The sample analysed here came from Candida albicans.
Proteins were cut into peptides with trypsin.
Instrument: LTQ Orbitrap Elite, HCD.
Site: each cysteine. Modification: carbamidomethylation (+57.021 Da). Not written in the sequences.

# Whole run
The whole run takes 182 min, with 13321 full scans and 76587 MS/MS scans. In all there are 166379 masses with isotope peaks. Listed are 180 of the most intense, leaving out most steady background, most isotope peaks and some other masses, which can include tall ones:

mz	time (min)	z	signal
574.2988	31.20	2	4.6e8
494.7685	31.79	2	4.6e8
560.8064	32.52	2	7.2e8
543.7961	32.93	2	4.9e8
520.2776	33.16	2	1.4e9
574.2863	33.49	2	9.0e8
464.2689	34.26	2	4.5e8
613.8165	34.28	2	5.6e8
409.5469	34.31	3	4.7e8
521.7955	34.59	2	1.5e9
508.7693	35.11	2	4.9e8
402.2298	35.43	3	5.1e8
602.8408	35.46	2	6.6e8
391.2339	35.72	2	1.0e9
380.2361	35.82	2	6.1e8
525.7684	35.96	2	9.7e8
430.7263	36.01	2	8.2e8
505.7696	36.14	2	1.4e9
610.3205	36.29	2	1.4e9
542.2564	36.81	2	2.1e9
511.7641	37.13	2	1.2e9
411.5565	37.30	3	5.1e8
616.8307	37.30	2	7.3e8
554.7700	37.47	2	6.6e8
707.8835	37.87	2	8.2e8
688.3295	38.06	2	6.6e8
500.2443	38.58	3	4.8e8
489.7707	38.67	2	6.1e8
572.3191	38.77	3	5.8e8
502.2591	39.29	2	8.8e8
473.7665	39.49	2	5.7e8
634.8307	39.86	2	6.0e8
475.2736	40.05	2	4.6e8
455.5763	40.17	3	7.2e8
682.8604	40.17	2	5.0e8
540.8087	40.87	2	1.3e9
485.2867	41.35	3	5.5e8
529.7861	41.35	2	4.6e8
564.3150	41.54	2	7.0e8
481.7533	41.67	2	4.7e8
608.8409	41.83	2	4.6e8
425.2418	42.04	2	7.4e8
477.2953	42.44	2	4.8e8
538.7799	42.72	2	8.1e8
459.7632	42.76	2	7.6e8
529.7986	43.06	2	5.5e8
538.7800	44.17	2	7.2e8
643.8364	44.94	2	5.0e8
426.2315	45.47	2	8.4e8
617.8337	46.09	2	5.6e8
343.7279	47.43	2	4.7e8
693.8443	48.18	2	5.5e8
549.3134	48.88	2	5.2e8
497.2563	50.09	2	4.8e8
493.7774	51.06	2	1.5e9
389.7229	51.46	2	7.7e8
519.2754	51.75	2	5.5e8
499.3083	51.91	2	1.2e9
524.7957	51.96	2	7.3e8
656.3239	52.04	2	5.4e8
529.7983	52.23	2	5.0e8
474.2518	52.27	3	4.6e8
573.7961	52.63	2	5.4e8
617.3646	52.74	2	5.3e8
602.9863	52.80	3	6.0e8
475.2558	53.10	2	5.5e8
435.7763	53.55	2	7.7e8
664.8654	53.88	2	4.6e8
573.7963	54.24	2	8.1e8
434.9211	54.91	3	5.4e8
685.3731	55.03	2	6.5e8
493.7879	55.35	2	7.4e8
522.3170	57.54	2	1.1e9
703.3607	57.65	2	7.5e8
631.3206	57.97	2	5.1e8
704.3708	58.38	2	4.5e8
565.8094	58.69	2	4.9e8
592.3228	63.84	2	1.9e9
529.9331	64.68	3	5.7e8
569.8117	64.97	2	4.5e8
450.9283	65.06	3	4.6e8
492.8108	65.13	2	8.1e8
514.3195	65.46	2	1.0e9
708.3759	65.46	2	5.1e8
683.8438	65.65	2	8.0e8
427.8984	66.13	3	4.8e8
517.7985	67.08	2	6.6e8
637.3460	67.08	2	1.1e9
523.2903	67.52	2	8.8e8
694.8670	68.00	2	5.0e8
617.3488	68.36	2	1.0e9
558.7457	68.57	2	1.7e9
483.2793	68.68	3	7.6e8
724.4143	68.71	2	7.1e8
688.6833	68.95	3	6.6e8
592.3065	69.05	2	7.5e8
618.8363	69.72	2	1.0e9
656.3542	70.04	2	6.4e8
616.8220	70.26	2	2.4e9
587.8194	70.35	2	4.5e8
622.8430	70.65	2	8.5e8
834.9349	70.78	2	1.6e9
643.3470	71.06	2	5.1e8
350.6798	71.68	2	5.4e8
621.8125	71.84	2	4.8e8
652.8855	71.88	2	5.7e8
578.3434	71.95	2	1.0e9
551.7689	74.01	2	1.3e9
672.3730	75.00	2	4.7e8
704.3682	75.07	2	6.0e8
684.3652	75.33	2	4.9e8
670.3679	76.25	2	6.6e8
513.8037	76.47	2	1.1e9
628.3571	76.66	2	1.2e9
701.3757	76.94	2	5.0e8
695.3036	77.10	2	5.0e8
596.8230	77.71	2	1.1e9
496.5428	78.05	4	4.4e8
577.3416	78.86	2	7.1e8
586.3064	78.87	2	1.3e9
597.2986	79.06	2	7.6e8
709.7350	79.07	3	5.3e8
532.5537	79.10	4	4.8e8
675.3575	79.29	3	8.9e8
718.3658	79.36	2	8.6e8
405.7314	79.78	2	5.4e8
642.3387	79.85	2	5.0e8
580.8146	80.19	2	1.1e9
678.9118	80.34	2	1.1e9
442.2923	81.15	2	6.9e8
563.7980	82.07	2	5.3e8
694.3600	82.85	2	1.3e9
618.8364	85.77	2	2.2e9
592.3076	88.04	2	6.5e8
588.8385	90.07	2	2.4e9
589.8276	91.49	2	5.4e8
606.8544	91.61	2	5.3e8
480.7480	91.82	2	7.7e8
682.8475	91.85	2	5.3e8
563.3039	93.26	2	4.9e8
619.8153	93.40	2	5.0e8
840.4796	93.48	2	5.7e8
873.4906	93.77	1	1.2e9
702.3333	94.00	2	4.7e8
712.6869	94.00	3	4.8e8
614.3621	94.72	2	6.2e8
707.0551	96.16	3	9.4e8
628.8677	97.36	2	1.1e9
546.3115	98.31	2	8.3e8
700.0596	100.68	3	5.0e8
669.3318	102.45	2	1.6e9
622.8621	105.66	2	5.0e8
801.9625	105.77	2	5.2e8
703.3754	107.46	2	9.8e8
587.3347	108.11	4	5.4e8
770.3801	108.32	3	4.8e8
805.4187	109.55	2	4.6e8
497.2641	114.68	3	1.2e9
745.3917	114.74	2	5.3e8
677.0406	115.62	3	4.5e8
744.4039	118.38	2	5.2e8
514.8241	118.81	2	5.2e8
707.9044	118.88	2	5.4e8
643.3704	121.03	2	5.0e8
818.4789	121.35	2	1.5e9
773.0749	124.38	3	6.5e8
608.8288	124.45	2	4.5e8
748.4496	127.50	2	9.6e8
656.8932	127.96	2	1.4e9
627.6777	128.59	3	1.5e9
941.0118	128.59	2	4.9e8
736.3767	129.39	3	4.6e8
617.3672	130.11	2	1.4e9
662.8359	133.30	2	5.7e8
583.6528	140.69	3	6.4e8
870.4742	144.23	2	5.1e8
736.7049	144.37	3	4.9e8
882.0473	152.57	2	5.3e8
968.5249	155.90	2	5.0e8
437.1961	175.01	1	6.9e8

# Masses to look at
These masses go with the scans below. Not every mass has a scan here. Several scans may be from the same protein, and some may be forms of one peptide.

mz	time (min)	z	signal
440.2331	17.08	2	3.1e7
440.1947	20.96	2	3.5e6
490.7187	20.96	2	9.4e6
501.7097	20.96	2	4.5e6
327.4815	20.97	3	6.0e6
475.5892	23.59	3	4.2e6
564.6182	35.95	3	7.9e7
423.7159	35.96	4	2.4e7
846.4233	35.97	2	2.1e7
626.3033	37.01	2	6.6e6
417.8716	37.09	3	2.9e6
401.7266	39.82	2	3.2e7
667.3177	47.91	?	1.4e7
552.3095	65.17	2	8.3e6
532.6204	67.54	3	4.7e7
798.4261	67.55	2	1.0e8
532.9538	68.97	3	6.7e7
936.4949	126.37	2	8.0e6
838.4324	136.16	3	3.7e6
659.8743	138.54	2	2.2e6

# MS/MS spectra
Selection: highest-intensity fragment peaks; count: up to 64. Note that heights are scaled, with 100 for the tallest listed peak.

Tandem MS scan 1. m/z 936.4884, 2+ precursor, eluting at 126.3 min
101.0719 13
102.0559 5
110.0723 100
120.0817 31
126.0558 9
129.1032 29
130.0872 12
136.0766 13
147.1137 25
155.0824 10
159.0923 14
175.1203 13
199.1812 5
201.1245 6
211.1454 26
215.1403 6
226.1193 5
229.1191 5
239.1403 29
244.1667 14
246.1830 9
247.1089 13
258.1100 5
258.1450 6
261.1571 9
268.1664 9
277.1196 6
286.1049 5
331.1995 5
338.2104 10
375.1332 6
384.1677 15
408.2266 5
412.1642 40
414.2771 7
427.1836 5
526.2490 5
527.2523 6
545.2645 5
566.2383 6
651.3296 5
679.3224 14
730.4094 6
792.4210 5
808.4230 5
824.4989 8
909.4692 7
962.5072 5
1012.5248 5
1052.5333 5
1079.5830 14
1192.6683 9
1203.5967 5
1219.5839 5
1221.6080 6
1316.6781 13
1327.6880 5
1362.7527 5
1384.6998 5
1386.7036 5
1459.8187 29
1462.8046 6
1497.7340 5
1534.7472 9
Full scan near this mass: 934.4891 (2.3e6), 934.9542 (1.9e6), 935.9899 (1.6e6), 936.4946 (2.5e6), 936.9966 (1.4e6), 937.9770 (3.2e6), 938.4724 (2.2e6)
Leading candidate: no peptide assigned

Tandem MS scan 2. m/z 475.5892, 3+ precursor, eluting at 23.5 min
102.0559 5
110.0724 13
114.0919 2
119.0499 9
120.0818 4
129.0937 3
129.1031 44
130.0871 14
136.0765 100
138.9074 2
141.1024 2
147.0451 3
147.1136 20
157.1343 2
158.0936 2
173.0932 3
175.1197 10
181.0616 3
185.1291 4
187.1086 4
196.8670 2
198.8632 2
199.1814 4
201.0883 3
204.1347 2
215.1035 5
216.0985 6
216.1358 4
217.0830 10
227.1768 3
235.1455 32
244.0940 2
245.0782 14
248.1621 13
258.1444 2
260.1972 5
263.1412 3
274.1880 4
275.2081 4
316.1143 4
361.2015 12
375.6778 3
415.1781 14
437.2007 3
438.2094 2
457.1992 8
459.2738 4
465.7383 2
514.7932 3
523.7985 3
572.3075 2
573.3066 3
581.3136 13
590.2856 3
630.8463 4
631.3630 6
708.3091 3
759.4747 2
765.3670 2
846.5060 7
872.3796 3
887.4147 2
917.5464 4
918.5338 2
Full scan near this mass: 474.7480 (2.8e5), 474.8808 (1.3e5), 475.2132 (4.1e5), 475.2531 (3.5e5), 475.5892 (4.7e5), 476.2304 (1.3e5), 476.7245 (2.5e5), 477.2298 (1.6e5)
Leading candidate: unidentified

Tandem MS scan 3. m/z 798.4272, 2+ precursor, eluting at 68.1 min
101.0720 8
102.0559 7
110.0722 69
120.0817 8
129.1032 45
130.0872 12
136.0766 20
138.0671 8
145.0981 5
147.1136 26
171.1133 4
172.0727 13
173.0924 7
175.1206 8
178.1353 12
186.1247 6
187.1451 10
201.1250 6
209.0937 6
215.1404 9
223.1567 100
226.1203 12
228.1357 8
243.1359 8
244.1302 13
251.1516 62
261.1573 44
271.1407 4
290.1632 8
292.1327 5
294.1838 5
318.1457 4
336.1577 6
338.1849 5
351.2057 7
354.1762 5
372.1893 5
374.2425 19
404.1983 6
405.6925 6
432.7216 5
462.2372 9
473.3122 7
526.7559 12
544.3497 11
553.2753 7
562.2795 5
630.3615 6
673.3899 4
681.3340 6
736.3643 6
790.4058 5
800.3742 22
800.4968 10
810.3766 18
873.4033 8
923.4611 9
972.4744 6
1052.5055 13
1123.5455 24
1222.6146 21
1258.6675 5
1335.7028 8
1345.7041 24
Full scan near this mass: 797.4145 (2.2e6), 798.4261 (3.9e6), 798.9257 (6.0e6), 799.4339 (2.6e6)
Leading candidate: HISSQQELEAVINK (99%)
From: NADH dehydrogenase [ubiquinone] 1 beta subcomplex subunit 9 (CAALFM_C602740WA, A0A1D8PPZ0)
Fragment annotation: {"147.1136": "y(1) +K", "261.1573": "y(2) +N", "374.2425": "y(3) +I", "473.3122": "y(4) +V", "544.3497": "y(5) +A", "673.3899": "y(6) +E", "1258.6675": "y(11)", "1345.7041": "y(12) +S", "251.1516": "b(2) +HI", "338.1849": "b(3) +S", "553.2753": "b(5) +SQ", "681.3340": "b(6) +Q", "810.3766": "b(7) +E", "405.6925": "b(7)^2", "923.4611": "b(8) +L", "462.2372": "b(8)^2", "1052.5055": "b(9) +E", "526.7559": "b(9)^2", "1123.5455": "b(10) +A", "562.2795": "b(10)^2", "1222.6146": "b(11) +V", "1335.7028": "b(12) +I", "129.1032": "y(1)-18", "130.0872": "y(1)-17", "244.1302": "y(2)-17", "223.1567": "a(2)", "171.1133": "int(AV)", "201.1250": "int(IS)", "215.1404": "int(EL-28)", "228.1357": "int(IN)", "243.1359": "int(EL)", "101.0720": "immonium Q", "102.0559": "immonium E", "110.0722": "immonium H"}

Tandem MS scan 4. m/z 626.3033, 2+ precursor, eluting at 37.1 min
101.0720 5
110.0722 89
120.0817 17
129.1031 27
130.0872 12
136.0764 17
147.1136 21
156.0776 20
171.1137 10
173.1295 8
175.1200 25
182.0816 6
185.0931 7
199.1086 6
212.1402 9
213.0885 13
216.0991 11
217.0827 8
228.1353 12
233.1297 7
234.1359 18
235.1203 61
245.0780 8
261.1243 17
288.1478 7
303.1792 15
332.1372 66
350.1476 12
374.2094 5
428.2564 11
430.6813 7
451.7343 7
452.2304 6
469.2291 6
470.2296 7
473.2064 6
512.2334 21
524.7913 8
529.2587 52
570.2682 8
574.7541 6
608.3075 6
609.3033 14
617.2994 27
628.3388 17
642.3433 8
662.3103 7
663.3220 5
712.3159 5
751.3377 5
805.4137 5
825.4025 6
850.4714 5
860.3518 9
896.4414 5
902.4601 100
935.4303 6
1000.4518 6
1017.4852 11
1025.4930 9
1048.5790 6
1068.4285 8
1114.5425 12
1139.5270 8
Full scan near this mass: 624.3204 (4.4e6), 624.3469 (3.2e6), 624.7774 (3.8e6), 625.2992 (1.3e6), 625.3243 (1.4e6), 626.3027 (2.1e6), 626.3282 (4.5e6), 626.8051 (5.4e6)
Leading candidate: HPDPYIPPCR (99%)
From: NADH dehydrogenase [ubiquinone] 1 beta subcomplex subunit 9 (CAALFM_C602740WA, A0A1D8PPZ0)
Fragment annotation: {"175.1200": "y(1) +R", "529.2587": "y(4) +PPC", "642.3433": "y(5) +I", "805.4137": "y(6) +Y", "902.4601": "y(7) +P", "451.7343": "y(7)^2", "1017.4852": "y(8) +D", "1114.5425": "y(9) +P", "235.1203": "b(2) +HP", "350.1476": "b(3) +D", "512.2334": "y(4)-17", "332.1372": "b(3)-18", "617.2994": "precursor-18^2", "185.0931": "int(PD-28)", "213.0885": "int(PD)", "233.1297": "int(PY-28)", "261.1243": "int(PY)", "374.2094": "int(PYI)", "473.2064": "int(PDPY)", "110.0722": "immonium H", "136.0764": "immonium Y"}

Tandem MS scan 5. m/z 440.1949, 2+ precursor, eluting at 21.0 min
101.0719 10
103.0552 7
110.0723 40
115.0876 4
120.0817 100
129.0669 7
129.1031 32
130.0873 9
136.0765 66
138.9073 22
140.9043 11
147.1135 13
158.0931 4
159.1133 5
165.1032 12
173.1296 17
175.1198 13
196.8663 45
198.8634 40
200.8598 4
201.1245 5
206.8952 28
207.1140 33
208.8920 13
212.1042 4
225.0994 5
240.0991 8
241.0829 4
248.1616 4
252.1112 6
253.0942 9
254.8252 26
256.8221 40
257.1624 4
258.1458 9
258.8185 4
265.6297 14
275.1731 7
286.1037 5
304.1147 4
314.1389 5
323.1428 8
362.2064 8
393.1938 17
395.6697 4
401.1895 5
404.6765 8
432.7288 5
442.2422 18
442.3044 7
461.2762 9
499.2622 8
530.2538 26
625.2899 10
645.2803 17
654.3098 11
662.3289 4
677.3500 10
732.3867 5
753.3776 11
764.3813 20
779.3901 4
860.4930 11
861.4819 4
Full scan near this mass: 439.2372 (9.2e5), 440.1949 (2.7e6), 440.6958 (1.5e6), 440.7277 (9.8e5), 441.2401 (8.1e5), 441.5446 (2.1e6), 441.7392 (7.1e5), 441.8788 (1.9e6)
Leading candidate: AYDHSMR (98%)
From: NADH dehydrogenase [ubiquinone] 1 beta subcomplex subunit 9 (CAALFM_C602740WA, A0A1D8PPZ0)
Fragment annotation: {"175.1198": "y(1) +R", "393.1938": "y(3) +SM", "530.2538": "y(4) +H", "265.6297": "y(4)^2", "645.2803": "y(5) +D", "323.1428": "y(5)^2", "404.6765": "y(6)^2 +Y", "158.0931": "y(1)-17", "314.1389": "y(5)-18^2", "395.6697": "y(6)-18^2", "207.1140": "a(2)", "110.0723": "immonium H", "136.0765": "immonium Y"}

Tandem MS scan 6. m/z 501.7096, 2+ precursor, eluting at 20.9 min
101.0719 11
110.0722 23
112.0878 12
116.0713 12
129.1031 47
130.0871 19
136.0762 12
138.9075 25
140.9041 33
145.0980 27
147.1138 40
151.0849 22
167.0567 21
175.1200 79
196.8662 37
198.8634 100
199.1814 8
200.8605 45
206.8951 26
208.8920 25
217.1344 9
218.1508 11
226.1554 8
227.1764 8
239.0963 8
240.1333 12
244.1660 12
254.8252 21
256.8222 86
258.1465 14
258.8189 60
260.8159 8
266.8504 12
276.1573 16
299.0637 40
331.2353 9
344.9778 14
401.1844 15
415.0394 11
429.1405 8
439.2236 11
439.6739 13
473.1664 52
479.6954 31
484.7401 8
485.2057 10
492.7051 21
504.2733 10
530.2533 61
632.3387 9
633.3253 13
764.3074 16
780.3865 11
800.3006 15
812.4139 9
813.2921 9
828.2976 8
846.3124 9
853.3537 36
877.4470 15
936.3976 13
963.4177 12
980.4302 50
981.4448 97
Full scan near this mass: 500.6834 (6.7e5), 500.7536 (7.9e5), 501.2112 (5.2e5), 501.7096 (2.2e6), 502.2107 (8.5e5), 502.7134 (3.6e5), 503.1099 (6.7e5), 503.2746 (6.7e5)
Leading candidate: unidentified

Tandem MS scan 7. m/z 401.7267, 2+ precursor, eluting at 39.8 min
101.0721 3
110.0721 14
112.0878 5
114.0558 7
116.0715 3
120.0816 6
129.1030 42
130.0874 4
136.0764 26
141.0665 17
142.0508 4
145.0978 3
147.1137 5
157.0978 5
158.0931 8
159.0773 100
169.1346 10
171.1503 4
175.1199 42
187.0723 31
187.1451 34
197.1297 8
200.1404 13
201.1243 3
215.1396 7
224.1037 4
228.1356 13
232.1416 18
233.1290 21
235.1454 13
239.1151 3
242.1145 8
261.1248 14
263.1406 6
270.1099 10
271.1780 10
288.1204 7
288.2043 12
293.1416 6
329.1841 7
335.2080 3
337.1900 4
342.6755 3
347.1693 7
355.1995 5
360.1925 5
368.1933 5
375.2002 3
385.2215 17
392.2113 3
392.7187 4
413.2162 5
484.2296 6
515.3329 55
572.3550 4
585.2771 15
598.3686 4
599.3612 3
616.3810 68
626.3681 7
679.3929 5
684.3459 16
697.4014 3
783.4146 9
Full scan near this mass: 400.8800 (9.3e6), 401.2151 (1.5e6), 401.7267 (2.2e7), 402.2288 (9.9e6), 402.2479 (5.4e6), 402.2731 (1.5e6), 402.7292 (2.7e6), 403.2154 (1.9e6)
Leading candidate: DATINIR (95%)
From: NADH dehydrogenase [ubiquinone] 1 beta subcomplex subunit 9 (CAALFM_C602740WA, A0A1D8PPZ0)
Fragment annotation: {"175.1199": "y(1) +R", "288.2043": "y(2) +I", "515.3329": "y(4) +IN", "616.3810": "y(5) +T", "187.0723": "b(2) +DA", "288.1204": "b(3) +T", "158.0931": "y(1)-17", "271.1780": "y(2)-17", "385.2215": "y(3)-17", "598.3686": "y(5)-18", "335.2080": "y(6)-18^2", "270.1099": "b(3)-18", "159.0773": "a(2)", "392.7187": "precursor-18^2", "187.1451": "int(TI-28)", "197.1297": "int(TI-18)", "200.1404": "int(IN-28)", "215.1396": "int(TI)", "228.1356": "int(IN)", "329.1841": "int(TIN)", "112.0878": "immonium R-17"}

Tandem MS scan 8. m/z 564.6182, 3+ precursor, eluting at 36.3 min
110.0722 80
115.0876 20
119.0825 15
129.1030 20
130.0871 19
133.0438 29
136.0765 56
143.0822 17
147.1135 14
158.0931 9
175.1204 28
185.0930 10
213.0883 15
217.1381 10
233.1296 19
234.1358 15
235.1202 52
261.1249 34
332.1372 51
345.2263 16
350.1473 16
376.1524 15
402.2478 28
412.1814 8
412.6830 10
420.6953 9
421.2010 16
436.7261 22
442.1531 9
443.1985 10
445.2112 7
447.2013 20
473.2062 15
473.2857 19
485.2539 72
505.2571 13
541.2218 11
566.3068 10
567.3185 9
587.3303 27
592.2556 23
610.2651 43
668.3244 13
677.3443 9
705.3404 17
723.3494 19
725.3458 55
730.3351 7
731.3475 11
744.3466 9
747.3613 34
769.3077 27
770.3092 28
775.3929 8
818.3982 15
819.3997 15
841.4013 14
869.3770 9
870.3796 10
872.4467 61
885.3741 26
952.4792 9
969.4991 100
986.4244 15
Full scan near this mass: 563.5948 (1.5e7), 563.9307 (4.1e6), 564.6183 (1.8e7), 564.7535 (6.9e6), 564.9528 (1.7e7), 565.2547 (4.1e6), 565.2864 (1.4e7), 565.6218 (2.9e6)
Compared with scan 4, this peptide measures about 440.24 Da heavier. Shared peaks include scan 4's b(2) and b(3). Moved by the same mass: scan 4's y(4) to 969.4991 (y(9) here).
Leading candidate: HPDPYIPPCRPGGTK (99%)
From: NADH dehydrogenase [ubiquinone] 1 beta subcomplex subunit 9 (CAALFM_C602740WA, A0A1D8PPZ0)
Fragment annotation: {"147.1135": "y(1) +K", "775.3929": "y(7)", "872.4467": "y(8) +P", "436.7261": "y(8)^2", "969.4991": "y(9) +P", "485.2539": "y(9)^2", "235.1202": "b(2) +HP", "350.1473": "b(3) +D", "447.2013": "b(4) +P", "610.2651": "b(5) +Y", "723.3494": "b(6) +I", "129.1030": "y(1)-18", "130.0871": "y(1)-17", "952.4792": "y(9)-17", "332.1372": "b(3)-18", "592.2556": "b(5)-18", "705.3404": "b(6)-18", "185.0930": "int(PD-28)", "213.0883": "int(PD)", "233.1296": "int(PY-28)", "261.1249": "int(PY)", "376.1524": "int(DPY)", "473.2062": "int(PDPY)", "110.0722": "immonium H", "133.0438": "immonium C(cam)", "136.0765": "immonium Y"}

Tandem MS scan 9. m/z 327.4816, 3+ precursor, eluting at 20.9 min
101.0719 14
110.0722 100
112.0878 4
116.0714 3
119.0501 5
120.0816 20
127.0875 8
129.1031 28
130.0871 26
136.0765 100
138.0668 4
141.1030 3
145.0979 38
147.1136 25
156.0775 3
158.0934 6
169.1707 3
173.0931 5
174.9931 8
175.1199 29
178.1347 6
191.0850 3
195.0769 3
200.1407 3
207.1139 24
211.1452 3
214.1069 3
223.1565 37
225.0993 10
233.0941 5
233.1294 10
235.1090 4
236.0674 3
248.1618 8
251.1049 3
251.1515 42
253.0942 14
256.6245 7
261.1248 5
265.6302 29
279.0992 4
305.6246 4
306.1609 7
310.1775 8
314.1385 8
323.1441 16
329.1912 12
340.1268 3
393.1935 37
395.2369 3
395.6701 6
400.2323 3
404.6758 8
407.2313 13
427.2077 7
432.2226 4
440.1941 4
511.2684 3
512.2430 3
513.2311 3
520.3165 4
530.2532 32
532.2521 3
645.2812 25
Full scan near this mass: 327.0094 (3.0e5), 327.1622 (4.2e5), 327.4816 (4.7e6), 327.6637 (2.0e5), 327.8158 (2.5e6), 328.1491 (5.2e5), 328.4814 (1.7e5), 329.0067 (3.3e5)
Against scan 5, the neutral mass is about 101.05 Da heavier. The two peak together, so the shorter may have broken off the longer in the ion source. Recurring here: that scan's y(1), y(3), y(4), y(4)^2, y(5), y(5)^2 and y(6)^2.
Leading candidate: TAYDHSMR (99%)
From: NADH dehydrogenase [ubiquinone] 1 beta subcomplex subunit 9 (CAALFM_C602740WA, A0A1D8PPZ0)
Fragment annotation: {"175.1199": "y(1) +R", "306.1609": "y(2) +M", "393.1935": "y(3) +S", "530.2532": "y(4) +H", "265.6302": "y(4)^2", "645.2812": "y(5) +D", "323.1441": "y(5)^2", "404.6758": "y(6)^2 +Y", "440.1941": "y(7)^2 +A", "173.0931": "b(2) +TA", "158.0934": "y(1)-17", "512.2430": "y(4)-18", "513.2311": "y(4)-17", "256.6245": "y(4)-18^2", "314.1385": "y(5)-18^2", "395.6701": "y(6)-18^2", "145.0979": "a(2)", "207.1139": "int(AY-28)", "225.0993": "int(HS)", "235.1090": "int(AY)", "251.1049": "int(YD-28)", "253.0942": "int(DH)", "279.0992": "int(YD)", "340.1268": "int(DHS)", "110.0722": "immonium H", "112.0878": "immonium R-17", "136.0765": "immonium Y"}

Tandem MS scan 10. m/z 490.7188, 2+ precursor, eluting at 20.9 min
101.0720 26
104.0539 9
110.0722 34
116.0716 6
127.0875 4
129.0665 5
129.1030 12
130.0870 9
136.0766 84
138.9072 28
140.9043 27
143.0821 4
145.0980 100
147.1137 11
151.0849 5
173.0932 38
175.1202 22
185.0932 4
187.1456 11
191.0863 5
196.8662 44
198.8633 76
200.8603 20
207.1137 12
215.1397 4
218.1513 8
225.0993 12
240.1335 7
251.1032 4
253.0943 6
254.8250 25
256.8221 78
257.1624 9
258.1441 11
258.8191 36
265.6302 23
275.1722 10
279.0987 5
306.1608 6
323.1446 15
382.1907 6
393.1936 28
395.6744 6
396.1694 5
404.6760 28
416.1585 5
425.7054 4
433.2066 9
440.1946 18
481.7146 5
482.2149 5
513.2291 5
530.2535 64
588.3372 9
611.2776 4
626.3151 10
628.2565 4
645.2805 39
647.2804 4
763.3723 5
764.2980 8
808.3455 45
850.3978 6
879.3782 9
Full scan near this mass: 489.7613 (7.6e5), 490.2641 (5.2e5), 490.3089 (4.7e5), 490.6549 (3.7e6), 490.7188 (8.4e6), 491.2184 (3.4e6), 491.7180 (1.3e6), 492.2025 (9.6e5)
The same neutral mass as scan 9, at another charge and at about the same time. Shared peaks include scan 9's y(2), y(3), y(4), y(4)^2, y(5), y(5)^2, y(6)^2 and y(7)^2.
Leading candidate: TAYDHSMR (99%)
From: NADH dehydrogenase [ubiquinone] 1 beta subcomplex subunit 9 (CAALFM_C602740WA, A0A1D8PPZ0)
Fragment annotation: {"175.1202": "y(1) +R", "306.1608": "y(2) +M", "393.1936": "y(3) +S", "530.2535": "y(4) +H", "265.6302": "y(4)^2", "645.2805": "y(5) +D", "323.1446": "y(5)^2", "808.3455": "y(6) +Y", "404.6760": "y(6)^2", "879.3782": "y(7) +A", "440.1946": "y(7)^2", "173.0932": "b(2) +TA", "513.2291": "y(4)-17", "628.2565": "y(5)-17", "395.6744": "y(6)-18^2", "145.0980": "a(2)", "481.7146": "precursor-18^2", "225.0993": "int(HS)", "251.1032": "int(YD-28)", "253.0943": "int(DH)", "279.0987": "int(YD)", "416.1585": "int(YDH)", "104.0539": "immonium M", "110.0722": "immonium H", "136.0766": "immonium Y", "482.2149": "precursor-18^2 M+1"}

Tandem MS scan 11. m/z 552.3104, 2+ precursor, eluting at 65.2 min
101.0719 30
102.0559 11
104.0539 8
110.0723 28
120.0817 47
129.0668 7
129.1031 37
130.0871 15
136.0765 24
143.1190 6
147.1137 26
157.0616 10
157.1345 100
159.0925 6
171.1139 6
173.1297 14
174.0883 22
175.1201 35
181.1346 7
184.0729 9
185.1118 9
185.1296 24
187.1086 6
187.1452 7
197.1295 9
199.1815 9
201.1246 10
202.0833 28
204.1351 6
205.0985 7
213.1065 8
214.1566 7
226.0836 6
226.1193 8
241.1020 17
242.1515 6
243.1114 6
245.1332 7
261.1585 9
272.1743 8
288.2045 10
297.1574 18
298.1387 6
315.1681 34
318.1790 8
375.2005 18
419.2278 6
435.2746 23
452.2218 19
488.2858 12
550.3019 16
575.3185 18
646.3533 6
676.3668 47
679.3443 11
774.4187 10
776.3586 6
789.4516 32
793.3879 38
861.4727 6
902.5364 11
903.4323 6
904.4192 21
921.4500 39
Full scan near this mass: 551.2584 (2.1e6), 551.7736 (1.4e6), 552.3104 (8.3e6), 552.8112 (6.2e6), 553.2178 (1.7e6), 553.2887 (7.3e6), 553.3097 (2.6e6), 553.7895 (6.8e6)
Leading candidate: NSLITSLGGNK (99%)
From: ADF-H domain-containing protein (CAALFM_C206770WA, A0A1D8PHR2)
Fragment annotation: {"147.1137": "y(1) +K", "261.1585": "y(2) +N", "318.1790": "y(3) +G", "375.2005": "y(4) +G", "488.2858": "y(5) +L", "575.3185": "y(6) +S", "676.3668": "y(7) +T", "789.4516": "y(8) +I", "902.5364": "y(9) +L", "202.0833": "b(2) +NS", "315.1681": "b(3) +L", "129.1031": "y(1)-18", "130.0871": "y(1)-17", "184.0729": "b(2)-18", "297.1574": "b(3)-18", "298.1387": "b(3)-17", "174.0883": "a(2)"}
Probably mixed in: AIQNEDFLR/2 at m/z 553.29, with y(1) 175.1201, b(2) 185.1296, y(2) 288.2045, y(3) 435.2746, y(4) 550.3019, y(5) 679.3443, y(6) 793.3879, y(7) 921.4500

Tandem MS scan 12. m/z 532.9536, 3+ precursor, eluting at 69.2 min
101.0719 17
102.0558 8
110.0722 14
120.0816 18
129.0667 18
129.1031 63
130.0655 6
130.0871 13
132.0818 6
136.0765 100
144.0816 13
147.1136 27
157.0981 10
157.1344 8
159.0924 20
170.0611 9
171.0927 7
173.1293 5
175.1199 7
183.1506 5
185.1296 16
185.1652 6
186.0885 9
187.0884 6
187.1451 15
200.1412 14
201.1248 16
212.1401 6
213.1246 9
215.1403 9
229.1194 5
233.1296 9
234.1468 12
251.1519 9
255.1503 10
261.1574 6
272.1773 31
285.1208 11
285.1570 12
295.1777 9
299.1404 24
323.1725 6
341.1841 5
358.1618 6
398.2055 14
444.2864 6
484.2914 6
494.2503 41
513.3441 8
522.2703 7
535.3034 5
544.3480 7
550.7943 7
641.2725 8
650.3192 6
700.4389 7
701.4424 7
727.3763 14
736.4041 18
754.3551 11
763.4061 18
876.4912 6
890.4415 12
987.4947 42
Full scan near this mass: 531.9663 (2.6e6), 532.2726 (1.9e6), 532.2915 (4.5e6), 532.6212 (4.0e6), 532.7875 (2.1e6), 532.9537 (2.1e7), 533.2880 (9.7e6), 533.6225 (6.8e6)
Leading candidate: HISSQQELEAVINK selected as M+1 (45%) / another sequence or form (55%)
From: NADH dehydrogenase [ubiquinone] 1 beta subcomplex subunit 9 (CAALFM_C602740WA, A0A1D8PPZ0), if the peptide is right
Fragment annotation: {"147.1136": "y(1) +K", "261.1574": "y(2) +N", "544.3480": "y(5) +AVI", "251.1519": "b(2) +HI", "129.1031": "y(1)-18", "130.0871": "y(1)-17", "101.0719": "immonium Q", "102.0558": "immonium E", "110.0722": "immonium H"}

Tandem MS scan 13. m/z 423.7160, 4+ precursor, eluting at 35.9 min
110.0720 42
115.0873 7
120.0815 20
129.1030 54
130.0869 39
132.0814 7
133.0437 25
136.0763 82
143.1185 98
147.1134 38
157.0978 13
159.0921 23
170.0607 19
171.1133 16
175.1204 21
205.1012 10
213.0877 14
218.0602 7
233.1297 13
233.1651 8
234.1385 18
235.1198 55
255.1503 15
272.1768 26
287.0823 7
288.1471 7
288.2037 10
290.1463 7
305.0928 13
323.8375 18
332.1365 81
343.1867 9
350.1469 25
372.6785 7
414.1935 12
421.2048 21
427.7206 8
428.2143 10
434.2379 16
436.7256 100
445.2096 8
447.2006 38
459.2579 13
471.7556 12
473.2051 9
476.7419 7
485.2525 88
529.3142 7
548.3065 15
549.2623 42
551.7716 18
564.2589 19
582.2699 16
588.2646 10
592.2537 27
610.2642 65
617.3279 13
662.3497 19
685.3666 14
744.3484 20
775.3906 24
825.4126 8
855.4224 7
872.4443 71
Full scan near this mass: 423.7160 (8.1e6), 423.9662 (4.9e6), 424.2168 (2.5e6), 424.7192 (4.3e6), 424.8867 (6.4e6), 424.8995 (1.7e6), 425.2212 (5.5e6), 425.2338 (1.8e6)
Same neutral mass as scan 8, in a different charge state and at about the same time. The peaks in common include scan 8's b(3), b(4), b(5), y(1), y(7), y(8), y(8)^2 and y(9)^2.
Leading candidate: HPDPYIPPCRPGGTK (99%)
From: NADH dehydrogenase [ubiquinone] 1 beta subcomplex subunit 9 (CAALFM_C602740WA, A0A1D8PPZ0)
Fragment annotation: {"147.1134": "y(1) +K", "459.2579": "y(5)", "775.3906": "y(7) +CR", "872.4443": "y(8) +P", "436.7256": "y(8)^2", "485.2525": "y(9)^2 +P", "323.8375": "y(9)^3", "235.1198": "b(2) +HP", "350.1469": "b(3) +D", "447.2006": "b(4) +P", "610.2642": "b(5) +Y", "129.1030": "y(1)-18", "130.0869": "y(1)-17", "855.4224": "y(8)-17", "427.7206": "y(8)-18^2", "428.2143": "y(8)-17^2", "476.7419": "y(9)-17^2", "332.1365": "b(3)-18", "592.2537": "b(5)-18", "582.2699": "a(5)", "213.0877": "int(PD)", "414.1935": "int(PCR)", "473.2051": "int(PDPY)", "110.0720": "immonium H", "133.0437": "immonium C(cam)", "136.0763": "immonium Y"}

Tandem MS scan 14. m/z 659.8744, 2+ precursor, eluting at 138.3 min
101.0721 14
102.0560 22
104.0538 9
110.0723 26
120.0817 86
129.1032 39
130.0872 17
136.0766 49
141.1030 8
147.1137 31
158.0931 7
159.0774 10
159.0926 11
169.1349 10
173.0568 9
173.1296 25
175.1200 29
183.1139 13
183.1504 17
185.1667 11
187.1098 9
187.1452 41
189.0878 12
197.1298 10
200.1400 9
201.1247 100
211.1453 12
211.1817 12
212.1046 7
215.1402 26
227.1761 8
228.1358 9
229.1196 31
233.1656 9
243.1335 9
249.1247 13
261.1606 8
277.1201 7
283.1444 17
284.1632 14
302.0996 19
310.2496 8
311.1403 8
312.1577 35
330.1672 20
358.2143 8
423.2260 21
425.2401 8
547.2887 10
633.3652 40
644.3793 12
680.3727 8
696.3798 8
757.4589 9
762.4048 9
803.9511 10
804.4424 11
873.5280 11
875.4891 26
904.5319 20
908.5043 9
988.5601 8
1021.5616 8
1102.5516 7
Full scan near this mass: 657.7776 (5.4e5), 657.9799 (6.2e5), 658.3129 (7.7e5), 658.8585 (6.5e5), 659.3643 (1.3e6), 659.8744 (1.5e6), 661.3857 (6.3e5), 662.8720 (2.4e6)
Leading candidate: DITILEPIFEK selected as M+1 (99%)
From: ADF-H domain-containing protein (CAALFM_C206770WA, A0A1D8PHR2)
Fragment annotation: {"147.1137": "y(1) +K", "423.2260": "y(3) +FE", "633.3652": "y(5) +PI", "762.4048": "y(6) +E", "875.4891": "y(7) +L", "229.1196": "b(2) +DI", "330.1672": "b(3) +T", "129.1032": "y(1)-18", "130.0872": "y(1)-17", "312.1577": "b(3)-18", "425.2401": "b(4)-18", "201.1247": "a(2)", "358.2143": "int(PIF)", "102.0560": "immonium E", "120.0817": "immonium F"}

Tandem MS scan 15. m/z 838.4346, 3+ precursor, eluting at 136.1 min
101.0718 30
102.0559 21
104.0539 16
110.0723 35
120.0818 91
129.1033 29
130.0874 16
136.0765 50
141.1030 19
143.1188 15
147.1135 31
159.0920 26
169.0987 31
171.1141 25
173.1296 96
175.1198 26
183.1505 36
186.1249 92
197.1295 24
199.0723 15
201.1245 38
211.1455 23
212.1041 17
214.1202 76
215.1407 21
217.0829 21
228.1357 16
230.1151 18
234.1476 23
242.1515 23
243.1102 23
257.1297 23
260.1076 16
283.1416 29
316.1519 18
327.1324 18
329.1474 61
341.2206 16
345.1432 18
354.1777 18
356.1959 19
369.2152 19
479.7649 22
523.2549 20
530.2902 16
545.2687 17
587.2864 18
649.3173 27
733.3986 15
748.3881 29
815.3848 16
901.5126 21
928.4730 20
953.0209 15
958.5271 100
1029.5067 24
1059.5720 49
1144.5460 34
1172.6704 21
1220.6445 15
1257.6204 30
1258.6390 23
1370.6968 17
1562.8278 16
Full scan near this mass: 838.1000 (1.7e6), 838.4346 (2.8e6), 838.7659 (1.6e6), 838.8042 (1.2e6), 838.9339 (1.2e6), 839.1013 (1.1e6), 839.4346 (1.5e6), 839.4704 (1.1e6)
Leading candidate: SIDTQIEINQLIDTLNNHTSSR selected as M+1 (90%)
From: ADF-H domain-containing protein (CAALFM_C206770WA, A0A1D8PHR2)
Fragment annotation: {"175.1198": "y(1) +R", "587.2864": "y(5)", "815.3848": "y(7) +NN", "928.4730": "y(8) +L", "1029.5067": "y(9) +T", "1144.5460": "y(10) +D", "1257.6204": "y(11) +I", "1370.6968": "y(12) +L", "201.1245": "b(2) +SI", "316.1519": "b(3) +D", "173.1296": "a(2)", "327.1324": "int(DTQ-18)", "345.1432": "int(DTQ)", "356.1959": "int(INQ)", "101.0718": "immonium Q", "102.0559": "immonium E", "110.0723": "immonium H"}

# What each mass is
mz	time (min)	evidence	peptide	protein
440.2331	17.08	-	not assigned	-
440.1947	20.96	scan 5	AYDHSMR	NADH dehydrogenase [ubiquinone] 1 beta subcomplex subunit 9 (A0A1D8PPZ0)
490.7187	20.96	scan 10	TAYDHSMR	NADH dehydrogenase [ubiquinone] 1 beta subcomplex subunit 9 (A0A1D8PPZ0)
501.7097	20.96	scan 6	not assigned	-
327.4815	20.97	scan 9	TAYDHSMR	NADH dehydrogenase [ubiquinone] 1 beta subcomplex subunit 9 (A0A1D8PPZ0)
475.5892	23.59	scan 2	not assigned	-
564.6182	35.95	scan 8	HPDPYIPPCRPGGTK	NADH dehydrogenase [ubiquinone] 1 beta subcomplex subunit 9 (A0A1D8PPZ0)
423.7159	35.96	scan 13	HPDPYIPPCRPGGTK	NADH dehydrogenase [ubiquinone] 1 beta subcomplex subunit 9 (A0A1D8PPZ0)
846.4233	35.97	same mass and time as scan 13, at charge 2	HPDPYIPPCRPGGTK	NADH dehydrogenase [ubiquinone] 1 beta subcomplex subunit 9 (A0A1D8PPZ0)
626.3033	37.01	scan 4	HPDPYIPPCR	NADH dehydrogenase [ubiquinone] 1 beta subcomplex subunit 9 (A0A1D8PPZ0)
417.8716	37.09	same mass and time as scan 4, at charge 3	HPDPYIPPCR	NADH dehydrogenase [ubiquinone] 1 beta subcomplex subunit 9 (A0A1D8PPZ0)
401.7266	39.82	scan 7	DATINIR	NADH dehydrogenase [ubiquinone] 1 beta subcomplex subunit 9 (A0A1D8PPZ0)
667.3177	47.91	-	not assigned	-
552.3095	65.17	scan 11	NSLITSLGGNK	ADF-H domain-containing protein (A0A1D8PHR2)
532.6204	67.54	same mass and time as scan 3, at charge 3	HISSQQELEAVINK	NADH dehydrogenase [ubiquinone] 1 beta subcomplex subunit 9 (A0A1D8PPZ0)
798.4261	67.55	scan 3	HISSQQELEAVINK	NADH dehydrogenase [ubiquinone] 1 beta subcomplex subunit 9 (A0A1D8PPZ0)
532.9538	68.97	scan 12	HISSQQELEAVINK selected as M+1 (only a guess)	NADH dehydrogenase [ubiquinone] 1 beta subcomplex subunit 9 (A0A1D8PPZ0), if the peptide is right
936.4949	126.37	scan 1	not assigned	-
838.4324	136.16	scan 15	SIDTQIEINQLIDTLNNHTSSR selected as M+1	ADF-H domain-containing protein (A0A1D8PHR2)
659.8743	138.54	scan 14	DITILEPIFEK selected as M+1	ADF-H domain-containing protein (A0A1D8PHR2)

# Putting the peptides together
- Scans 3, 4, 5, 7, 8, 9, 10 and 13: 6 peptides of NADH dehydrogenase [ubiquinone] 1 beta subcomplex subunit 9 (CAALFM_C602740WA, A0A1D8PPZ0). These scans cover residues 26-33, 39-45, 53-66 and 76-90 of its 107 residues. Scan 12 may belong here too.
- Scans 11, 14 and 15: 3 peptides of ADF-H domain-containing protein (CAALFM_C206770WA, A0A1D8PHR2). These scans cover residues 55-65, 111-121 and 262-283 of its 406 residues.